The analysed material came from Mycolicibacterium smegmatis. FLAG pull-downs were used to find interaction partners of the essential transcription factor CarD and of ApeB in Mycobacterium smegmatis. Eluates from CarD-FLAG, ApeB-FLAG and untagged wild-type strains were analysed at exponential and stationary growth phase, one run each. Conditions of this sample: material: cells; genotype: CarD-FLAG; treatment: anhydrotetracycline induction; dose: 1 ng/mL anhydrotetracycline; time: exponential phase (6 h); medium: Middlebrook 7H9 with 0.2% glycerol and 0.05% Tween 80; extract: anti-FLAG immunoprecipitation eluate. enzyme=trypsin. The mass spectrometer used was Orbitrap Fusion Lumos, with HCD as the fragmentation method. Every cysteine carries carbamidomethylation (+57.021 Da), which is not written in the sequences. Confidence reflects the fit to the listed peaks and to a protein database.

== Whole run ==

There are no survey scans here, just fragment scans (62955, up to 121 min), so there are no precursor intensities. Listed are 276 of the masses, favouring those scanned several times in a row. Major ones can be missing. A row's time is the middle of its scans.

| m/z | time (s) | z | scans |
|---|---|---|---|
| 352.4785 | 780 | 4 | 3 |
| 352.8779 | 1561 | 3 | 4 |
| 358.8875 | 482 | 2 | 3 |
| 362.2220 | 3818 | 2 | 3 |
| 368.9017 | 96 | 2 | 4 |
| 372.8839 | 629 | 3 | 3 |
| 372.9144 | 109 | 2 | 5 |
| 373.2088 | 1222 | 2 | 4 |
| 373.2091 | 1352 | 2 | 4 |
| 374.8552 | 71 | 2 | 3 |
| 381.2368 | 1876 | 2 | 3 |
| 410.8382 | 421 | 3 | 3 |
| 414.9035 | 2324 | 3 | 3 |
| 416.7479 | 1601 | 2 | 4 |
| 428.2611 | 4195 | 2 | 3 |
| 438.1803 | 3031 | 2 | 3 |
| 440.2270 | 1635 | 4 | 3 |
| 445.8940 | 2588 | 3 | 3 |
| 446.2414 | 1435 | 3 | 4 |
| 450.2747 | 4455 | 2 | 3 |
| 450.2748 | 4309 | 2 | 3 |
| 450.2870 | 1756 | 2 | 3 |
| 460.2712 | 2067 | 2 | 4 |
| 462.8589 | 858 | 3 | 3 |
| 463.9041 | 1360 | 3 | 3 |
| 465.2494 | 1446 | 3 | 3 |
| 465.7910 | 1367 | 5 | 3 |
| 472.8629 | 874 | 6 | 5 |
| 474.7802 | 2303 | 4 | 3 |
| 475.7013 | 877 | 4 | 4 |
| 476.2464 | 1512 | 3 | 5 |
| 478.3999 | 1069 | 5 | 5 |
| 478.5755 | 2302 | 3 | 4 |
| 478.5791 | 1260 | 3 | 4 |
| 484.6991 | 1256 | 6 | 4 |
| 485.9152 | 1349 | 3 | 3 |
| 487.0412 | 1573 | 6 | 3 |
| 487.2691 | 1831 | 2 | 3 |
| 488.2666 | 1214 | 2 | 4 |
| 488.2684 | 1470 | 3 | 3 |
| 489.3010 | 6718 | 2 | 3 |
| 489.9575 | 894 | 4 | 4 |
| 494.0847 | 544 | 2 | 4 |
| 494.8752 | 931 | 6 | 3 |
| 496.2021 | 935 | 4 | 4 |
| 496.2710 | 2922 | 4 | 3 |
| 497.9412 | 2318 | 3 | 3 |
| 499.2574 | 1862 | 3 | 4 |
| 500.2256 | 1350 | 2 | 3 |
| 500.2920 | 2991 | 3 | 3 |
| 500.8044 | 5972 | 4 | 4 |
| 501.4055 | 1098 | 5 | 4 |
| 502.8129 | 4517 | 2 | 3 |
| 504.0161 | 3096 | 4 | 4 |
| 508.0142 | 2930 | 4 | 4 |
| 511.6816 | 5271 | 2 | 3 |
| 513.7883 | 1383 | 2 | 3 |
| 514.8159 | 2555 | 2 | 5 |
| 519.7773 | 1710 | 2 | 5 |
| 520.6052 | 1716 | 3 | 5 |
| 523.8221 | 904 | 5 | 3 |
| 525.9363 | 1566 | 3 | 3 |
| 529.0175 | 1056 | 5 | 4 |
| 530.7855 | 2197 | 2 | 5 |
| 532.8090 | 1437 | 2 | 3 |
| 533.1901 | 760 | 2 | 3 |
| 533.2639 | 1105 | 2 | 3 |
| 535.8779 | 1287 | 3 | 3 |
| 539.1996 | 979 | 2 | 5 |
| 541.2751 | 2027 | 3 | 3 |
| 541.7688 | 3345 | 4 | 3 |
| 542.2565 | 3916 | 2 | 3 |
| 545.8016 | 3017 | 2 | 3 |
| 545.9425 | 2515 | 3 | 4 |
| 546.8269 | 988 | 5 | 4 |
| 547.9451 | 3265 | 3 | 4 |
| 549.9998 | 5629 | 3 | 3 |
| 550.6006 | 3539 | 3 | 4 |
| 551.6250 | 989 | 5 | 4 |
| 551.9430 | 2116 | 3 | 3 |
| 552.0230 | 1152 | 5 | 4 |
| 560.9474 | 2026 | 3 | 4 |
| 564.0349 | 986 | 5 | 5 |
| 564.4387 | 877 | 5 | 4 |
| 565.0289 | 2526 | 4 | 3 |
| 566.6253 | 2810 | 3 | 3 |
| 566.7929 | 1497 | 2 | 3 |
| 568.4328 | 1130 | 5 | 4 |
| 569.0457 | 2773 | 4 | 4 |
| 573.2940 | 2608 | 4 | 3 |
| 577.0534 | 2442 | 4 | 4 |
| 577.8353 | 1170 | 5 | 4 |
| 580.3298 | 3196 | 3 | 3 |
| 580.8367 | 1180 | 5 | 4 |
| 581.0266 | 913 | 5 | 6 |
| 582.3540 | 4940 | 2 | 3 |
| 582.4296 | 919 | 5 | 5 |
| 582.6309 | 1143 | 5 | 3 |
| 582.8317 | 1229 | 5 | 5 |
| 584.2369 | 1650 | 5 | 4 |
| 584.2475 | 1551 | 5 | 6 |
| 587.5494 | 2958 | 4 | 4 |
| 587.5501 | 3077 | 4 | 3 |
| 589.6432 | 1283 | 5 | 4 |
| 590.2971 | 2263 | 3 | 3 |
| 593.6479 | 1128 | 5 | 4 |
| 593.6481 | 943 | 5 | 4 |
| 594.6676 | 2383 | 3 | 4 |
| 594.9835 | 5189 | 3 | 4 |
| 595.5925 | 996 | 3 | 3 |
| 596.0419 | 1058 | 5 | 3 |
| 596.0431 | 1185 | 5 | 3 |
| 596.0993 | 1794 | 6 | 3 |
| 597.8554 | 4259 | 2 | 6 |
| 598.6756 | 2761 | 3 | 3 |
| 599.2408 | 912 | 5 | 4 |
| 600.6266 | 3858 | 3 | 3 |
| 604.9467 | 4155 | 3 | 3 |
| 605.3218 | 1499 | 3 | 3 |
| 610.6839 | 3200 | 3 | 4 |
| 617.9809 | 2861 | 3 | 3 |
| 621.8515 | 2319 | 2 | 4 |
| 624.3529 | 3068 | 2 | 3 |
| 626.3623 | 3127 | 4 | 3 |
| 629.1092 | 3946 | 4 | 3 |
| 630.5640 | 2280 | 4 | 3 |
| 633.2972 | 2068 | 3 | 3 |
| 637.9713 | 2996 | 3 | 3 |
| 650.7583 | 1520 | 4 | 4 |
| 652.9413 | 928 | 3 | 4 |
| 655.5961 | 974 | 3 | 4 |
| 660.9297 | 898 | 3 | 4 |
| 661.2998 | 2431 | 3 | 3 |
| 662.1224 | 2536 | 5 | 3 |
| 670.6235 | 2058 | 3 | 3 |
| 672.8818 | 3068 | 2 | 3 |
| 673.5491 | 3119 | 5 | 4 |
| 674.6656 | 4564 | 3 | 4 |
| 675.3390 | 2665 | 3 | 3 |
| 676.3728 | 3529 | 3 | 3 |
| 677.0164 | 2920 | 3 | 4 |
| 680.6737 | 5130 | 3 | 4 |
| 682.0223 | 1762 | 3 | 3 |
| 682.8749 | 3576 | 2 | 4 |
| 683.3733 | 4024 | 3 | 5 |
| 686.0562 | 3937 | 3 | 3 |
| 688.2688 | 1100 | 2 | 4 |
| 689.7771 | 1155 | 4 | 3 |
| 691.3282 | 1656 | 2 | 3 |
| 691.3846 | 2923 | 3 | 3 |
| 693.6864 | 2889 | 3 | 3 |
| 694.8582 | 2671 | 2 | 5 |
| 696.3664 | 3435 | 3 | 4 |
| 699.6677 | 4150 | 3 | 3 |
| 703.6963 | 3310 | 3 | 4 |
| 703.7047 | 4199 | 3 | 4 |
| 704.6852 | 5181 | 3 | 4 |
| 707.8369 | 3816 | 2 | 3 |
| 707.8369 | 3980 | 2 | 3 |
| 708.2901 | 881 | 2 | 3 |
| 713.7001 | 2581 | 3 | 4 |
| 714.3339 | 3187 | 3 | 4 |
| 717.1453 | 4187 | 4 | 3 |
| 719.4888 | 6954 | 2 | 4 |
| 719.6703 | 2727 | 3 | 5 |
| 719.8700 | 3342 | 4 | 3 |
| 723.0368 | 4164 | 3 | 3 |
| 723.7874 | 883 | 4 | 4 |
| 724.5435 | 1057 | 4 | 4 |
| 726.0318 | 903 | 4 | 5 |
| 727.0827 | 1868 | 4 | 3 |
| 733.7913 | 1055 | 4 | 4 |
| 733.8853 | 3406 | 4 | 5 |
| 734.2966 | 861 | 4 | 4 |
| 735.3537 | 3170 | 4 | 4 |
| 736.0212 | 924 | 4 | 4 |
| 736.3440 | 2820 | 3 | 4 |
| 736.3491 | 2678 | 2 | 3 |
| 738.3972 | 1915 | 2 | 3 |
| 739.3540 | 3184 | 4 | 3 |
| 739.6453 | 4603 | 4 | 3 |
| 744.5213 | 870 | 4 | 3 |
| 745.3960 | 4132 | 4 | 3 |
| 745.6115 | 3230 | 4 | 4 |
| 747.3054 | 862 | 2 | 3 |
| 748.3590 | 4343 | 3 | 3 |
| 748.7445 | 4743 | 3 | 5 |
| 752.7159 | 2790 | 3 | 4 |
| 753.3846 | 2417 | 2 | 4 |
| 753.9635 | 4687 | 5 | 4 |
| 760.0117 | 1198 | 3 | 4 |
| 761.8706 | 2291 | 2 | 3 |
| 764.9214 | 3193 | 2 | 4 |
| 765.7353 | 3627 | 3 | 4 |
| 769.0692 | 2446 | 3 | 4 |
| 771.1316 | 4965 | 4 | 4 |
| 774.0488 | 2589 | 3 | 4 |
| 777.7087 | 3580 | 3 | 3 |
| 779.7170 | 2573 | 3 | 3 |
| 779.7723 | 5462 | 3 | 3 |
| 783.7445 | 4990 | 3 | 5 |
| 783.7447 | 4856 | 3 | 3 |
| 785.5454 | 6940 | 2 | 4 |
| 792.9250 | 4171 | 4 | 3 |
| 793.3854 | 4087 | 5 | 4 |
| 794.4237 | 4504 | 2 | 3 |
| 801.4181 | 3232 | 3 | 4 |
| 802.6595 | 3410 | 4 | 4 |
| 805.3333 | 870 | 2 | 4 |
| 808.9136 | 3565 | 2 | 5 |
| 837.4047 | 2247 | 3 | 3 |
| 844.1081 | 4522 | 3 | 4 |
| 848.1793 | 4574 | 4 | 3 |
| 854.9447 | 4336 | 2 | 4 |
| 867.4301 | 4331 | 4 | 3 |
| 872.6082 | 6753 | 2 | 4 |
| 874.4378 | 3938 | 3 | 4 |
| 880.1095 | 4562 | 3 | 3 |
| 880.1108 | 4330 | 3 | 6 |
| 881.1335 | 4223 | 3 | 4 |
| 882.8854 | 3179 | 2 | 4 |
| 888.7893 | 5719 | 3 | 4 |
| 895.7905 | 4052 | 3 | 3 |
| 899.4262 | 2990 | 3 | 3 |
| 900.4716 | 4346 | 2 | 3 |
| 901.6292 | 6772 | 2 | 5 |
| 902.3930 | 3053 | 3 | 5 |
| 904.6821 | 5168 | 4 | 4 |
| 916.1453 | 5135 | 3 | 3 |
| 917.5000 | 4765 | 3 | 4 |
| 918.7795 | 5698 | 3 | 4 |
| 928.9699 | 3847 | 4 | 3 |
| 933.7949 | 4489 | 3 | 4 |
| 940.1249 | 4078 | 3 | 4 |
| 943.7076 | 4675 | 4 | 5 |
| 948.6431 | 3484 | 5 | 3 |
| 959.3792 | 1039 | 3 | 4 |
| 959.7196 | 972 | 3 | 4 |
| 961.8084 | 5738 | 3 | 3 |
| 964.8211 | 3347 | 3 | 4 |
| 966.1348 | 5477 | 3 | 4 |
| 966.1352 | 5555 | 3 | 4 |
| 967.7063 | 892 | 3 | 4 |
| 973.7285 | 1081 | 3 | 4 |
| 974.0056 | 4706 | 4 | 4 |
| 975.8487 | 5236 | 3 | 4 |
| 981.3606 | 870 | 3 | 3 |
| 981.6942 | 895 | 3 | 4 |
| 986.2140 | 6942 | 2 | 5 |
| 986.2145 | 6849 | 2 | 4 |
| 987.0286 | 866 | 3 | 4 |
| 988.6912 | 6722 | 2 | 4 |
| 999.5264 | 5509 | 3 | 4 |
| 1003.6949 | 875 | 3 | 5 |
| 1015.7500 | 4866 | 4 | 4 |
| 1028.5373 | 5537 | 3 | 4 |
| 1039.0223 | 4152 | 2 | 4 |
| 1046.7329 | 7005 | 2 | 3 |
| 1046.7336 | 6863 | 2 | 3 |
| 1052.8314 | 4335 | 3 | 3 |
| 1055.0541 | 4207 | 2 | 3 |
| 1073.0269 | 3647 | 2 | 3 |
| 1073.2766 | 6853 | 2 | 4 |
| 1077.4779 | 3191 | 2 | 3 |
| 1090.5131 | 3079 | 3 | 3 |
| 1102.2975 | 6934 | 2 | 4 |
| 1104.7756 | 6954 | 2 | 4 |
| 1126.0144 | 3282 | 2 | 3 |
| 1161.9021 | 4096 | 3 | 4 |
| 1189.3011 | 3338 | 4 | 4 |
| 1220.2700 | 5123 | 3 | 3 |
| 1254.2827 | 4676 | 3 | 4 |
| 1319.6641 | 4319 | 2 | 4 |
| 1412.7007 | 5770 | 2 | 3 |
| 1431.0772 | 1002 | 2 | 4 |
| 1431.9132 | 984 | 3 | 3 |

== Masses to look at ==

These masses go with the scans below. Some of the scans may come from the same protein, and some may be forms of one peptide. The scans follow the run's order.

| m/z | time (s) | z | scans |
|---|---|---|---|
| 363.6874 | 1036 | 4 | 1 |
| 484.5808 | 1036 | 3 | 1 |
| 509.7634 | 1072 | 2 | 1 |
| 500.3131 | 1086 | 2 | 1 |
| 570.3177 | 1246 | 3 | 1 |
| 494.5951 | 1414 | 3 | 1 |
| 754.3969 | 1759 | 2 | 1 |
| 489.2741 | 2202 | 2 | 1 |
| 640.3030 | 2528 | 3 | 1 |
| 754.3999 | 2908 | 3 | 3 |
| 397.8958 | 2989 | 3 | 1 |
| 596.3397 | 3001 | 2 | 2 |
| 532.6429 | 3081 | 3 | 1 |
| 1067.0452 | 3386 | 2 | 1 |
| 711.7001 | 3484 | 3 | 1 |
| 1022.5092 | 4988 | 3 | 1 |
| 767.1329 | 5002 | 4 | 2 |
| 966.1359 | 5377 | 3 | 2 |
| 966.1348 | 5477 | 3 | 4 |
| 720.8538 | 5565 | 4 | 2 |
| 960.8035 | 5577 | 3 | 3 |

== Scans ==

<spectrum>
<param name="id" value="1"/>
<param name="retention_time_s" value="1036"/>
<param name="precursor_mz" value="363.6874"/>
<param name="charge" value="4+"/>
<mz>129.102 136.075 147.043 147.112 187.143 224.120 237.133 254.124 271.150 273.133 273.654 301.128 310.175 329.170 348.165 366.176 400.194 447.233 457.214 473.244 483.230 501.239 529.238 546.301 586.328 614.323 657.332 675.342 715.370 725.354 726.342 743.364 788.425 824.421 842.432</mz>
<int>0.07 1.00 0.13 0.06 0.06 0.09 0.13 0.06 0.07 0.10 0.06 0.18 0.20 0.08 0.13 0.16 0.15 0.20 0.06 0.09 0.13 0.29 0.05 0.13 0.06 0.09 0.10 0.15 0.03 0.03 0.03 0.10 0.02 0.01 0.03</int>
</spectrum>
Possible sequences:
  YNRETLEVHYK, probability 0.99
Interpreted peaks: immonium Y 136.075, internal NRET 501.239, y2 310.175, y3 447.233, internal HY 301.128, internal EVH 366.176, internal NRE 400.194, y5 675.342, internal EVH-18 348.165, y4 546.301, internal VH 237.133, internal HY-28 273.133, y5-18 657.332, y3^2 224.120, y5-18^2 329.170, internal NR 271.150, y1-18 129.102, y4^2 273.654, y1 147.112, internal EVHY 529.238, y6 788.425

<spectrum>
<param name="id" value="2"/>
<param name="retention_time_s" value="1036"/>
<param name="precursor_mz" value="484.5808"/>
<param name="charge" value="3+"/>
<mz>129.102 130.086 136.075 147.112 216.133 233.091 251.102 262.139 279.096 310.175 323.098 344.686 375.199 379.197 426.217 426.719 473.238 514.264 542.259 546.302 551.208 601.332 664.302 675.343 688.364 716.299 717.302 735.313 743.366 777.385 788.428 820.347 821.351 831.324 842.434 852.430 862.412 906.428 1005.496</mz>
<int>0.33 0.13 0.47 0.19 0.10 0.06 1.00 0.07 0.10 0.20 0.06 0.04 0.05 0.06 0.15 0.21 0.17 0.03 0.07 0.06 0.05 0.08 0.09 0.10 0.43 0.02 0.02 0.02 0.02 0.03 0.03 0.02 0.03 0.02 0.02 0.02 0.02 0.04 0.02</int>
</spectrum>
Same neutral mass as scan 1, at another charge and at about the same time. Shared peaks include that scan's y1, y2, y4, y5 and y6.
Possible sequences:
  YNRETLEVHYK, probability 0.99
Interpreted peaks: immonium Y 136.075, y1-18 129.102, y2 310.175, y1 147.112, y1-17 130.086, y5 675.343, b5 664.302, y4 546.302, b7 906.428, b6 777.385, y6 788.428, b8 1005.496
Probable co-eluting peptide: DYSKYYK (2+, m/z 483.73): b2 279.096, y3 473.238, y4 601.332, y5 688.364, b6 820.347

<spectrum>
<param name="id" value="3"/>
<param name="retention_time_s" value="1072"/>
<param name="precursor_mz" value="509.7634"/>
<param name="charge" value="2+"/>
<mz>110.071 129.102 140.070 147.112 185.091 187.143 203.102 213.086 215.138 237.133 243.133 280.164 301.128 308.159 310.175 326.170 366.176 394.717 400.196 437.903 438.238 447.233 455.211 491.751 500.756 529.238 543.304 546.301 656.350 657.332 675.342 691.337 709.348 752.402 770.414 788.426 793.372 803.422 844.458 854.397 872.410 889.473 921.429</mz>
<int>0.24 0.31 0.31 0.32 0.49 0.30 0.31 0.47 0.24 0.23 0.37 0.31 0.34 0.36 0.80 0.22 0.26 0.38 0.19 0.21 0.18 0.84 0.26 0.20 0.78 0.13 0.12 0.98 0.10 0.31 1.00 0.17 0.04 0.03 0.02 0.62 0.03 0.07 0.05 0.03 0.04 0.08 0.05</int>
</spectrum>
Against scan 1, the neutral mass is about 433.21 Da lighter. The peaks in common include scan 1's y1, y2, y3, y4, y5 and y6.
Possible sequences:
  ETLEVHYK, probability 0.99
Interpreted peaks: y5 675.342, y4 546.301, y3 447.233, y2 310.175, p-18^2 500.756, y6 788.426, b2-18 213.086, y6^2 394.717, internal LE 243.133, internal HY 301.128, y1 147.112, y1-18 129.102, a2 203.102, y5-18 657.332, internal TL-28 187.143, internal EVH 366.176, b4-18 455.211, internal TL 215.138, immonium H 110.071, internal VH 237.133, b3-18 326.170, internal VHY 400.196, b6-18 691.337, internal EVHY 529.238, y7 889.473, b6 709.348, b7 872.410, b7-18 854.397, y6-18 770.414

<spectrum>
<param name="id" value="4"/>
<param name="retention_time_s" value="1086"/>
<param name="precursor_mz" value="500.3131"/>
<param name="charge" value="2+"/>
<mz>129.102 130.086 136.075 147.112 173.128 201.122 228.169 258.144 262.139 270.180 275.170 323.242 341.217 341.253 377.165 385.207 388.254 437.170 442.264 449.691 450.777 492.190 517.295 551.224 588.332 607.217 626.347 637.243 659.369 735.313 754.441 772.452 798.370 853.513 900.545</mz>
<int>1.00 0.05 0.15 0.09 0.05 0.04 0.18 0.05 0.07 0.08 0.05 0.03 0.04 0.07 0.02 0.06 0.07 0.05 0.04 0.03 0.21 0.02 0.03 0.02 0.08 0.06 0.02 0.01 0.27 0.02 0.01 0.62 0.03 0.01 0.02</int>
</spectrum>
Possible sequences:
  VKLAAELQK, probability 0.99
Interpreted peaks: y1-18 129.102, y7 772.452, y6 659.369, y8^2 450.777, b2 228.169, y1 147.112, y5 588.332, b3 341.253, y3 388.254, internal LAAE 385.207, y1-17 130.086, y2 275.170, y2-17 258.144, y8-17^2 442.264, b3-18 323.242, y4 517.295, y8 900.545, y7-18 754.441, b8 853.513

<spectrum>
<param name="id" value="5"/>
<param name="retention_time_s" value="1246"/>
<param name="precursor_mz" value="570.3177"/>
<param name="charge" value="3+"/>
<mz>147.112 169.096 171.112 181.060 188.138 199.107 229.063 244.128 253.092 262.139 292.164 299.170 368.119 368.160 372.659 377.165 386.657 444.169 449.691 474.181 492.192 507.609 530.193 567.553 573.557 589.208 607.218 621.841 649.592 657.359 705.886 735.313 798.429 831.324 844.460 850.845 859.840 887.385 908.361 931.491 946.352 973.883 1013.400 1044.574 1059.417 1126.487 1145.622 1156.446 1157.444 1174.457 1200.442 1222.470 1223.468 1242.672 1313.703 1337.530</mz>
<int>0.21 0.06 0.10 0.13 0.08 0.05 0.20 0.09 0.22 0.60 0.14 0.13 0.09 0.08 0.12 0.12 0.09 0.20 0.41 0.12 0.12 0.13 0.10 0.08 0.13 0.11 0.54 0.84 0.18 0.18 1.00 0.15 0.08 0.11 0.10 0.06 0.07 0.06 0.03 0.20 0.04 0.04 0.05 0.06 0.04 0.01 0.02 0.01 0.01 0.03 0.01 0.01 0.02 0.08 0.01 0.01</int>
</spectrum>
Possible sequences:
  LGQPAPTLSGGEAQRVK, probability 0.99
Interpreted peaks: y14^2 705.886, y12^2 621.841, y1 147.112, y9 931.491, y13^2 657.359, b3 299.170, b2 171.112, y8 844.460, y12 1242.672, y16^2 798.429, y10 1044.574, y11 1145.622, y13 1313.703

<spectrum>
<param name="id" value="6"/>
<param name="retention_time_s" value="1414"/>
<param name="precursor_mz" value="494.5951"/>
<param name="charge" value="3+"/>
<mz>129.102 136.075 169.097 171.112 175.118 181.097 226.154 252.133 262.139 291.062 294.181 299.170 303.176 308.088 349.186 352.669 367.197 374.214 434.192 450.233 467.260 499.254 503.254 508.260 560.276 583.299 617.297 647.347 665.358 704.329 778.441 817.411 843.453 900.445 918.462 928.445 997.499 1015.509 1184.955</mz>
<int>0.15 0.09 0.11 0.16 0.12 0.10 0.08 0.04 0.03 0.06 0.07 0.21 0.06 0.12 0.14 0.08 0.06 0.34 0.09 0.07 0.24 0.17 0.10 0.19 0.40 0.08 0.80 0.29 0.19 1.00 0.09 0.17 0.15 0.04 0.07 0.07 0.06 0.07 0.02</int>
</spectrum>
Relative to scan 5, this peptide measures about 227.17 Da lighter. Shared peaks include that scan's b2 and b3. Moved by the same mass: that scan's y8 to 617.297 (y6 here), y9 to 704.329 (y7 here), y10 to 817.411 (y8 here), y11 to 918.462 (y9 here), y12 to 1015.509 (y10 here).
Possible sequences:
  LGQPAPTLSGGEAQR, probability 0.99
Interpreted peaks: y7 704.329, y6 617.297, y5 560.276, y3 374.214, b7-18 647.347, b5 467.260, b3 299.170, b7 665.358, y10^2 508.260, y8 817.411, y10-18^2 499.254, b2 171.112, y1 175.118, internal PA 169.097, y4 503.254, b8 778.441, y12-18^2 583.299, y7^2 352.669, b5-17 450.233, y10 1015.509, y9 918.462, y2 303.176, y10-18 997.499, internal PAPT 367.197, y4^2 252.133, y9-18 900.445

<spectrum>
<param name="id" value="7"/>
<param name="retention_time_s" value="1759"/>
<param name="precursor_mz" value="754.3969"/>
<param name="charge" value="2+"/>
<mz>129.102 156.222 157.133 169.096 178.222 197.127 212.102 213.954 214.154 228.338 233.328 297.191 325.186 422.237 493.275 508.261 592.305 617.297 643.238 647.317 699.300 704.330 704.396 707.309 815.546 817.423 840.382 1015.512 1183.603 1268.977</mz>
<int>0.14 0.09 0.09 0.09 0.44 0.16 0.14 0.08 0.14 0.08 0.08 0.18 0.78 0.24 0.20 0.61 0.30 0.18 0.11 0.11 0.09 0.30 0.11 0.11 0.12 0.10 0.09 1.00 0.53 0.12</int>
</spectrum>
Against scan 6, this peptide measures about 26.02 Da heavier. Recurring here: that scan's y6, y7, y10 and y10^2. Moved by the same mass: that scan's b2 to 197.127, b3 to 325.186, b5 to 493.275.
Possible sequences:
  [Delta:H(2)C(2)]-LGQPAPTLSGGEAQR, probability 0.90
Interpreted peaks: y10 1015.512, b3 325.186, y10^2 508.261, y12 1183.603, y12^2 592.305, y7 704.330, b4 422.237, b5 493.275, a3 297.191, y6 617.297, b2 197.127, internal PA 169.096

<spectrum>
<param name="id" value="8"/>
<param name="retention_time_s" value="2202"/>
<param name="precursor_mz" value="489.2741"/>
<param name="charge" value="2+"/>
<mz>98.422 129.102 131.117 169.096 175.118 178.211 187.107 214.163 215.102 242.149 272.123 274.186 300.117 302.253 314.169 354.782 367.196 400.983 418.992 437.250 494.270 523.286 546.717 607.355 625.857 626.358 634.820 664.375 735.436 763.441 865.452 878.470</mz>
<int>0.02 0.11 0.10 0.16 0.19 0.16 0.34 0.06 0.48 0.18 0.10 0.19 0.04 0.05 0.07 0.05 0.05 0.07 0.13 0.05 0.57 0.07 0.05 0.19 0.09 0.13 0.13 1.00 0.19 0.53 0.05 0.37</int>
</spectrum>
Possible sequences:
  VDVGLGYVR, probability 0.99
Interpreted peaks: y6 664.375, y4 494.270, y7 763.441, b2 215.102, y8 878.470, a2 187.107, y1 175.118, y5 607.355, y2 274.186, internal DVG 272.123, b6-18 523.286, b3 314.169, y3 437.250

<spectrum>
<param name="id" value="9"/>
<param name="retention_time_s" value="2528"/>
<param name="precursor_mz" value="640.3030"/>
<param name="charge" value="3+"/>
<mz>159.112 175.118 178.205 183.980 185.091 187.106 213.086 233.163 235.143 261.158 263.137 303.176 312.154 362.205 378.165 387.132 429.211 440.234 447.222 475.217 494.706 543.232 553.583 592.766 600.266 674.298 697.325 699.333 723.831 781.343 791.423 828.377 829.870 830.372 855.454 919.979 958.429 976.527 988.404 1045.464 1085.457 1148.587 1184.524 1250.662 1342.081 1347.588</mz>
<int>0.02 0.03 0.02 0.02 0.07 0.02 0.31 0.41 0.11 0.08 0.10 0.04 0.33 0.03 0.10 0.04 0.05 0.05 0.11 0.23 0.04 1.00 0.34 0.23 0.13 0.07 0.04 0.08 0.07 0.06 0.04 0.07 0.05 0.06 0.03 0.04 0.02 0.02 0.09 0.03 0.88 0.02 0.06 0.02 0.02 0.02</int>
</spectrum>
Possible sequences:
  FLPDVYVPCEVCHGAR, probability 0.99
Interpreted peaks: y9^2 543.232, y9 1085.457, a2 233.163, y14^3 553.583, internal PDV 312.154, internal PD 213.086, y10^2 592.766, internal PDVY 475.217, y5 600.266, internal VY-28 235.143, internal VY 263.137, internal DVY 378.165, y8 988.404, y6 699.333, b2 261.158, y11^2 674.298, y12^2 723.831, y7 828.377, internal PD-28 185.091, y10 1184.524, y14^2 13C 830.372, y13^2 781.343, y14^2 829.870, y4 440.234, y8^2 494.706, internal PCE 387.132, y3 303.176, y1 175.118, internal VYV 362.205, y11 1347.588

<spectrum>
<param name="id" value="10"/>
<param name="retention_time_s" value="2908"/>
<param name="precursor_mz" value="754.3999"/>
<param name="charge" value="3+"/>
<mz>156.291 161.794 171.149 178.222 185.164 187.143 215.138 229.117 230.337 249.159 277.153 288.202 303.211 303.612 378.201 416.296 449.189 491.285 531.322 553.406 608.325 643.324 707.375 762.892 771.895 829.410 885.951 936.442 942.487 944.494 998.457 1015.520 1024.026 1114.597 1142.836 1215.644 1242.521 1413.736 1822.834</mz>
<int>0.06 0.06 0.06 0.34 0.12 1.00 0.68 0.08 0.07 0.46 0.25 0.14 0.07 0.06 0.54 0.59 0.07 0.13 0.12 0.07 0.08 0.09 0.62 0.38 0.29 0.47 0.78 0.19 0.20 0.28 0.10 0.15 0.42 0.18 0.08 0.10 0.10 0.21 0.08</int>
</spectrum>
Possible sequences:
  TIYILDEPTTGLHFEDIRK, probability 0.99
Interpreted peaks: a2 187.143, y15^2 885.951, b2 215.138, y12^2 707.375, y3 416.296, b3 378.201, y14^2 829.410, internal IY-28 249.159, y17^2 1024.026, y13-18^2 762.892, y13^2 771.895, y7 944.494, internal IY 277.153, y12 1413.736, y16^2 942.487, y9 1114.597, y17-17^2 1015.520, b4 491.285, y4 531.322, y10 1215.644, y10^2 608.325, internal LD 229.117, y2 303.211

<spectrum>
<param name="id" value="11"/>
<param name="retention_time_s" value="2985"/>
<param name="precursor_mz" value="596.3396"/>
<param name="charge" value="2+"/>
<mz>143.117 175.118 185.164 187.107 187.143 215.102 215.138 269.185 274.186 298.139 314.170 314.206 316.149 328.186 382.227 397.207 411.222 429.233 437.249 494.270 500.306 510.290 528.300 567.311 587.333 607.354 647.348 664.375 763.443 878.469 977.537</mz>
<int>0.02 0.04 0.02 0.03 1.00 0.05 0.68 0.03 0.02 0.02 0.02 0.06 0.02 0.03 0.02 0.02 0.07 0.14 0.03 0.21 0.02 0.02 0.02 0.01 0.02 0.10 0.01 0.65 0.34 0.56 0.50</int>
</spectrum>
Relative to scan 8, this peptide measures about 214.13 Da heavier. Shared peaks include scan 8's y1, y2, y3, y4, y5, y6, y7 and y8. Shifted by that mass: that scan's b2 to 429.233 (b4 here), b3 to 528.300 (b5 here).
Possible sequences:
  TLVDVGLGYVR, probability 0.99
Interpreted peaks: a2 187.143, b2 215.138, y6 664.375, y8 878.469, y9 977.537, y7 763.443, y4 494.270, b4 429.233, y5 607.354, b4-18 411.222, b3 314.206, internal VD 215.102, y1 175.118, y3 437.249, internal LVD 328.186, internal VD-28 187.107, y2 274.186, b5-18 510.290, a5 500.306, b5 528.300, internal VDV 314.170, y7^2 382.227, p-18^2 587.333, y6-17 647.348, b6-18 567.311

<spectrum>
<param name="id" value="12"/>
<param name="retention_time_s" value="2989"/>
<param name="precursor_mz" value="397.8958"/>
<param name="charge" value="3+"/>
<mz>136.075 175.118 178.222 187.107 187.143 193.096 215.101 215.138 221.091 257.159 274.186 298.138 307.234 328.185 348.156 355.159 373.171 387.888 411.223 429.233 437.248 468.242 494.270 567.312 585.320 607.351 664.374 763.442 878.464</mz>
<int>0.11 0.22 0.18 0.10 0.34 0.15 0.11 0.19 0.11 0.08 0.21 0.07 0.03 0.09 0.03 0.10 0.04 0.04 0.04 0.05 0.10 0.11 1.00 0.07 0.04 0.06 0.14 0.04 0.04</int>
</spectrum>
Same neutral mass as scan 11, in a different charge state and at about the same time. Shared peaks include scan 11's y1, y2, y3, y4, y5, y6, y7 and y8.
Possible sequences:
  TLVDVGLGYVR, probability 0.99
Interpreted peaks: y4 494.270, a2 187.143, y1 175.118, y2 274.186, b2 215.138, internal GY-28 193.096, y6 664.374, immonium Y 136.075, internal VD 215.101, internal GY 221.091, y3 437.248, internal VD-28 187.107, internal LVD 328.185, y2-17 257.159, b6-18 567.312, y5 607.351, b4 429.233, y8 878.464, b4-18 411.223, y7 763.442, b6 585.320

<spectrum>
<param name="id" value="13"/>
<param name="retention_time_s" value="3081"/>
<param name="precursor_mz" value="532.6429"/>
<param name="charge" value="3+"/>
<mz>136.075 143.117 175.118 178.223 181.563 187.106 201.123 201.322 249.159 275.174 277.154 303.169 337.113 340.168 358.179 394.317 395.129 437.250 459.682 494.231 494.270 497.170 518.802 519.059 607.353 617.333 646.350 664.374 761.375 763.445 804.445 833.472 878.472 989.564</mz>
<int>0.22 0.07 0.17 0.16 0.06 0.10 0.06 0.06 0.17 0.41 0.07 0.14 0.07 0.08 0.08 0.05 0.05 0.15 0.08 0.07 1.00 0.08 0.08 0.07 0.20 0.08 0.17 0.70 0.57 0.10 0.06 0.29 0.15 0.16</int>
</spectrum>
Relative to scan 12, this peptide measures about 404.24 Da heavier. Recurring here: scan 12's y1, y3, y4, y5, y6, y7 and y8. Shifted by that mass: scan 12's b4 to 833.472 (b7 here), b6 to 989.564 (b9 here).
Possible sequences:
  YLKTLVDVGLGYVR, probability 0.99
Interpreted peaks: y4 494.270, y6 664.374, b7 833.472, immonium Y 136.075, y5 607.353, a2 249.159, y1 175.118, b9 989.564, y8 878.472, y3 437.250, y7 763.445, b2 277.154

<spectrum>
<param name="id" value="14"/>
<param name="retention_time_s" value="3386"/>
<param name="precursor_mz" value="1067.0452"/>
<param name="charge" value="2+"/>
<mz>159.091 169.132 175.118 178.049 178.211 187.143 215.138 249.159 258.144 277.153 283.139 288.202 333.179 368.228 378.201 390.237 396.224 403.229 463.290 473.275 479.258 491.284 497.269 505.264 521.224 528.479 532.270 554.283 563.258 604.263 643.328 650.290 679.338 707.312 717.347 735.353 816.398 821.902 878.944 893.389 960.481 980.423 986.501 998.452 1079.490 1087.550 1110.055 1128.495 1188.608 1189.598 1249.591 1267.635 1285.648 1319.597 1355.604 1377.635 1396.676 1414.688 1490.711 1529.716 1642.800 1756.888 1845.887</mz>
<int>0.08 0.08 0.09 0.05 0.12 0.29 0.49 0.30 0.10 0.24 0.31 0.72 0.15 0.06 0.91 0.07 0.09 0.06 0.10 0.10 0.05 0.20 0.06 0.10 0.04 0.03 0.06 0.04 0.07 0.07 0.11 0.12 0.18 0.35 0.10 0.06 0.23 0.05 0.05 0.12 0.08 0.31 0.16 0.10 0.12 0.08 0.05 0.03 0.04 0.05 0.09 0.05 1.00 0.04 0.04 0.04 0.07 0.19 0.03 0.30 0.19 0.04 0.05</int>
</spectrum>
Relative to scan 10, this peptide measures about 128.10 Da lighter. The peaks in common include scan 10's b2, b3 and b4. Moved by the same mass: scan 10's y3 to 288.202 (y2 here), y4 to 403.229 (y3 here), y7 to 816.398 (y6 here), y9 to 986.501 (y8 here), y10 to 1087.550 (y9 here).
Possible sequences:
  TIYILDEPTTGLHFEDIR, probability 0.99
Interpreted peaks: y11 1285.648, b3 378.201, y2 288.202, b2 215.138, y13 1529.716, internal IY-28 249.159, a2 187.143, internal IY 277.153, y6 816.398, b4 491.284, y14 1642.800, y12 1414.688, y5 679.338, y8 986.501, y11^2 643.328, internal YILD 505.264, a4 463.290, b4-18 473.275, y1 175.118, y9 1087.550, y12-18 1396.676, internal IYI 390.237, y4 532.270, y3 403.229, y11-18 1267.635, y14^2 821.902, b16 1845.887

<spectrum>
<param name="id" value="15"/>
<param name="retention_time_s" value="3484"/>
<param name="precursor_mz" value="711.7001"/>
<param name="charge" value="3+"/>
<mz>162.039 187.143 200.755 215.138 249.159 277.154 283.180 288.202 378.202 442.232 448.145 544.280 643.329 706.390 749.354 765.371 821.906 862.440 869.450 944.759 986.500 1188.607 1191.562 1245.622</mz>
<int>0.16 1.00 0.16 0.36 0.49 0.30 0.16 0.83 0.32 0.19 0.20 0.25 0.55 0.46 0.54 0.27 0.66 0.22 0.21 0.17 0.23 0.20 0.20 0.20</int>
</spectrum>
The same neutral mass as scan 14, at another charge, but 2 min later. Recurring here: that scan's b2, b3, y2, y8, y11^2 and y14^2.
Possible sequences:
  TIYILDEPTTGLHFEDIR, probability 0.99
Interpreted peaks: a2 187.143, y2 288.202, y14^2 821.906, y11^2 643.329, internal IY-28 249.159, b2 215.138, b3 378.202, internal IY 277.154, y13^2 765.371, y9^2 544.280, y8 986.500, y15-18^2 869.450, y10 1188.607

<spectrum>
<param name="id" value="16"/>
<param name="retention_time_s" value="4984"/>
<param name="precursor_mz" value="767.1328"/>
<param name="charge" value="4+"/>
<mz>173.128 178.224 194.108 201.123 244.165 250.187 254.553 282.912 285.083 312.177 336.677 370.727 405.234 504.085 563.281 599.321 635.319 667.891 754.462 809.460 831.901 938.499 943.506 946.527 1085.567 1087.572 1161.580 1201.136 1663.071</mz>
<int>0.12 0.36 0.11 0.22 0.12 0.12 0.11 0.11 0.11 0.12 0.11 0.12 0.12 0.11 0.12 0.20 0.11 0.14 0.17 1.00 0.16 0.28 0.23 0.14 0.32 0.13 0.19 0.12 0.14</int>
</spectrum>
Possible sequences:
  GKTISEVLDMSIEEATEFFEPISSIHR, probability 0.90
Interpreted peaks: y7 809.460, y9 1085.567, y8 938.499, b9 943.506, internal IS 201.123, y5 599.321, b11 1161.580, y14^2 831.901, y2 312.177, internal IS-28 173.128, y7^2 405.234

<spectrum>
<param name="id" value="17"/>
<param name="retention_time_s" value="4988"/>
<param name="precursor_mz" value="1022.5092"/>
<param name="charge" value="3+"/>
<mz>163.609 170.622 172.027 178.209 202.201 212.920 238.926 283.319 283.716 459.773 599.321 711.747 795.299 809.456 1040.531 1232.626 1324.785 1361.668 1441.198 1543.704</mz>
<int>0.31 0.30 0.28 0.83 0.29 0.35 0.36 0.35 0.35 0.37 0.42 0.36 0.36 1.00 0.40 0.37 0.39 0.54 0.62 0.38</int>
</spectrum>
Possible sequences:
  GKTISEVLDMSIEEATEFFEPISSIHR, probability 0.60
  anything else, probability 0.40
Interpreted peaks: y7 809.456, y11 1361.668, y5 599.321, y10 1232.626

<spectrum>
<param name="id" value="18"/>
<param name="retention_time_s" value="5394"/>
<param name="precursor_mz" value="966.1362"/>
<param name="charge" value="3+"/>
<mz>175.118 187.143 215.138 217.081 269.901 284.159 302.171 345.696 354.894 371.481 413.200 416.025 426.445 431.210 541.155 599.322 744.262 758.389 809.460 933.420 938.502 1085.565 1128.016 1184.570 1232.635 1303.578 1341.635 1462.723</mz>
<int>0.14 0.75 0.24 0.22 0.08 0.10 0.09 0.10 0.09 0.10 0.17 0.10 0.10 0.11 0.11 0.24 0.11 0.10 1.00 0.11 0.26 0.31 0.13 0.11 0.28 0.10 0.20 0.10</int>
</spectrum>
Compared with scan 16, the neutral mass is about 169.12 Da lighter. The peaks in common include scan 16's y5, y7, y8 and y9.
Possible sequences:
  TISEVLDM[Oxidation]SIEEATEFFEPISSIHR, probability 0.90
Interpreted peaks: y7 809.460, a2 187.143, y9 1085.565, y10 1232.635, y8 938.502, b2 215.138, y5 599.322, internal SE 217.081, y23^2 1341.635, b4-18 413.200, y1 175.118, b4 431.210, y12 1462.723, b3-18 284.159, b7 758.389, b3 302.171

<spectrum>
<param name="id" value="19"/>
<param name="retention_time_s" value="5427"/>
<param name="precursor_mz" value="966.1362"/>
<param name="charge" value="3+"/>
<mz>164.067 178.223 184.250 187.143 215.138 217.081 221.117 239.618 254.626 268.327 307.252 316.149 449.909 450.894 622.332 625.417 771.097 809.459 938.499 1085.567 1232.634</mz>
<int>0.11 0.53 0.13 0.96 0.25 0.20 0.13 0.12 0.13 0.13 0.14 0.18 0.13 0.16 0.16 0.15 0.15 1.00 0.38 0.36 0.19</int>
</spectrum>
The same precursor as scan 18. The peaks in common include that scan's b2, y7, y8, y9 and y10.
Possible sequences:
  TISEVLDM[Oxidation]SIEEATEFFEPISSIHR, probability 0.60
  anything else, probability 0.40
Interpreted peaks: y7 809.459, a2 187.143, y8 938.499, y9 1085.567, b2 215.138, internal SE 217.081, y10 1232.634, internal SEV 316.149

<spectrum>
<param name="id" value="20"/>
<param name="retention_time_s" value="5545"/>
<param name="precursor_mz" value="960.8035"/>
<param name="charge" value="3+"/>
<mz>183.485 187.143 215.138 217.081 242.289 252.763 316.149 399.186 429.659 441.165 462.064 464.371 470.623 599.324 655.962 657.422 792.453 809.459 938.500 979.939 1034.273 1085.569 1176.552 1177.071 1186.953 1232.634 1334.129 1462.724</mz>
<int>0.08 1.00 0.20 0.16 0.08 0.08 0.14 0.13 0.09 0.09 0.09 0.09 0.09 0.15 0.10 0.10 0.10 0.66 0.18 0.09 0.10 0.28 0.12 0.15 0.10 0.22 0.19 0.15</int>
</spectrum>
Against scan 18, this peptide measures about 16.00 Da lighter. Recurring here: scan 18's b2, y5, y7, y8, y9, y10 and y12.
Possible sequences:
  TISEVLDMSIEEATEFFEPISSIHR, probability 0.90
Interpreted peaks: a2 187.143, y7 809.459, y9 1085.569, y10 1232.634, b2 215.138, y8 938.500, internal SE 217.081, y5 599.324, y12 1462.724, internal SEV 316.149

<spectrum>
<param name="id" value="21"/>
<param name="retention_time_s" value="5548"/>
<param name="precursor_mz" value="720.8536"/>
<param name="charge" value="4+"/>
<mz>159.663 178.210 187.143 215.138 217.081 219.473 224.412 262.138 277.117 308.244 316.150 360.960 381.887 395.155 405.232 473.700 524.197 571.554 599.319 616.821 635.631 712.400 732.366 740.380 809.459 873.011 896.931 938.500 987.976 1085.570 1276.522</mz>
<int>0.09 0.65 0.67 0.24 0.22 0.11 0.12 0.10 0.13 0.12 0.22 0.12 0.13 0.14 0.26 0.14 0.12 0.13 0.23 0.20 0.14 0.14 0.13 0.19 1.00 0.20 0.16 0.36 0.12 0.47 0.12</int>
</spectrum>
Same neutral mass as scan 20, at another charge and at about the same time. The peaks in common include that scan's b2, y5, y7, y8 and y9.
Possible sequences:
  TISEVLDMSIEEATEFFEPISSIHR, probability 0.90
Interpreted peaks: y7 809.459, a2 187.143, y9 1085.570, y8 938.500, y7^2 405.232, b2 215.138, y5 599.319, internal SEV 316.150, internal SE 217.081, y10^2 616.821, b7-18 740.380, y6 712.400, internal EF 277.117, y17-17^2 987.976

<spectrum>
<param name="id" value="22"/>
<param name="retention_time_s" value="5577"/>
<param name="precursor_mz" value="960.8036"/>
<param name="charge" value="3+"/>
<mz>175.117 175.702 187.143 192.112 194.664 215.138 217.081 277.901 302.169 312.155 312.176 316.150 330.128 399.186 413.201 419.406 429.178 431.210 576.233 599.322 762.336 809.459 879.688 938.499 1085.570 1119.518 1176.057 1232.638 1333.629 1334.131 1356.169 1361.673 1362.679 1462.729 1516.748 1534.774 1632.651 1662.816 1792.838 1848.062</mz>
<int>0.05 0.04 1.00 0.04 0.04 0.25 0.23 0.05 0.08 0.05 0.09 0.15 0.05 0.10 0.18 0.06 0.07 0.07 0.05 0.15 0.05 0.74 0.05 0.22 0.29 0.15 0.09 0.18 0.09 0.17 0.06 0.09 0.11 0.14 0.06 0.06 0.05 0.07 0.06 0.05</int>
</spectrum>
Same precursor as scan 20. Shared peaks include scan 20's b2, y5, y7, y8, y9, y10 and y12.
Possible sequences:
  TISEVLDMSIEEATEFFEPISSIHR, probability 0.99
Interpreted peaks: a2 187.143, y7 809.459, y9 1085.570, b2 215.138, internal SE 217.081, y8 938.499, y10 1232.638, b4-18 413.201, y23^2 13C 1334.131, y19^2 1119.518, internal SEV 316.150, y5 599.322, y12 1462.729, y11 13C 1362.679, y11 1361.673, y23^2 1333.629, y20^2 1176.057, y2 312.176, b3 302.169, y14 1662.816, b4 431.210, internal EEA 330.128, y1 175.117

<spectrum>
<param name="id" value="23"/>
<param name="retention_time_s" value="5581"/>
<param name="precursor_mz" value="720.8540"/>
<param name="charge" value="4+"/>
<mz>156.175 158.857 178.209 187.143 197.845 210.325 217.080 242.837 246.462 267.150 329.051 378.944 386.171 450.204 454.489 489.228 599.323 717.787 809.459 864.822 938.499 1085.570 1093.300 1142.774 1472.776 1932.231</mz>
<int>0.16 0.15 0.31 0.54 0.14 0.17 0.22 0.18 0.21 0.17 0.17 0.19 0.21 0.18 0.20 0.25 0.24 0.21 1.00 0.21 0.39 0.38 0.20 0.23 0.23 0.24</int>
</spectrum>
The same precursor as scan 21. Shared peaks include scan 21's y5, y7, y8 and y9.
Possible sequences:
  TISEVLDMSIEEATEFFEPISSIHR, probability 0.60
  anything else, probability 0.40
Interpreted peaks: y7 809.459, a2 187.143, y8 938.499, y9 1085.570, y5 599.323

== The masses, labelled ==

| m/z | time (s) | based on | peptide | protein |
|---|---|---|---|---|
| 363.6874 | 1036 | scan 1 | YNRETLEVHYK | uvrA |
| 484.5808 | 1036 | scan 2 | YNRETLEVHYK | uvrA |
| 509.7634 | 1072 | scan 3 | ETLEVHYK | uvrA |
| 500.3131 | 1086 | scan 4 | VKLAAELQK | uvrA |
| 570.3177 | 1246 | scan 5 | LGQPAPTLSGGEAQRVK | uvrA |
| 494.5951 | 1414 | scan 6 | LGQPAPTLSGGEAQR | uvrA |
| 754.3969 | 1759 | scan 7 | [Delta:H(2)C(2)]-LGQPAPTLSGGEAQR | uvrA |
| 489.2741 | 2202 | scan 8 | VDVGLGYVR | uvrA |
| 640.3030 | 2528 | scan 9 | FLPDVYVPCEVCHGAR | uvrA |
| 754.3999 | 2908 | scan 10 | TIYILDEPTTGLHFEDIRK | uvrA |
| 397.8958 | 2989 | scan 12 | TLVDVGLGYVR | uvrA |
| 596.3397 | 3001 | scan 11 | TLVDVGLGYVR | uvrA |
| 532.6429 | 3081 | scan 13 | YLKTLVDVGLGYVR | uvrA |
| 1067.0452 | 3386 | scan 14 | TIYILDEPTTGLHFEDIR | uvrA |
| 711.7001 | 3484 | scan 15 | TIYILDEPTTGLHFEDIR | uvrA |
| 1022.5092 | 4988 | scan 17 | GKTISEVLDMSIEEATEFFEPISSIHR (uncertain) | uvrA, if the peptide is right |
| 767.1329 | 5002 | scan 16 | GKTISEVLDMSIEEATEFFEPISSIHR | uvrA |
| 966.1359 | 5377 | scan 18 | TISEVLDM[Oxidation]SIEEATEFFEPISSIHR | uvrA |
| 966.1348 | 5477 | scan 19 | TISEVLDM[Oxidation]SIEEATEFFEPISSIHR (uncertain) | uvrA, if the peptide is right |
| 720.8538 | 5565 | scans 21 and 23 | TISEVLDMSIEEATEFFEPISSIHR | uvrA |
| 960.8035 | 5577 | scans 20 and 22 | TISEVLDMSIEEATEFFEPISSIHR | uvrA |

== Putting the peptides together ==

- Scans 1, 2, 3, 4, 5, 6, 7, 8, 9, 10, 11, 12, 13, 14, 15, 16, 18, 20, 21 and 22: 13 peptides of UvrABC system protein A (uvrA, A0QYW4). These scans cover residues 765-856 and 862-880 of its 964 residues. Scans 17, 19 and 23 may belong here too.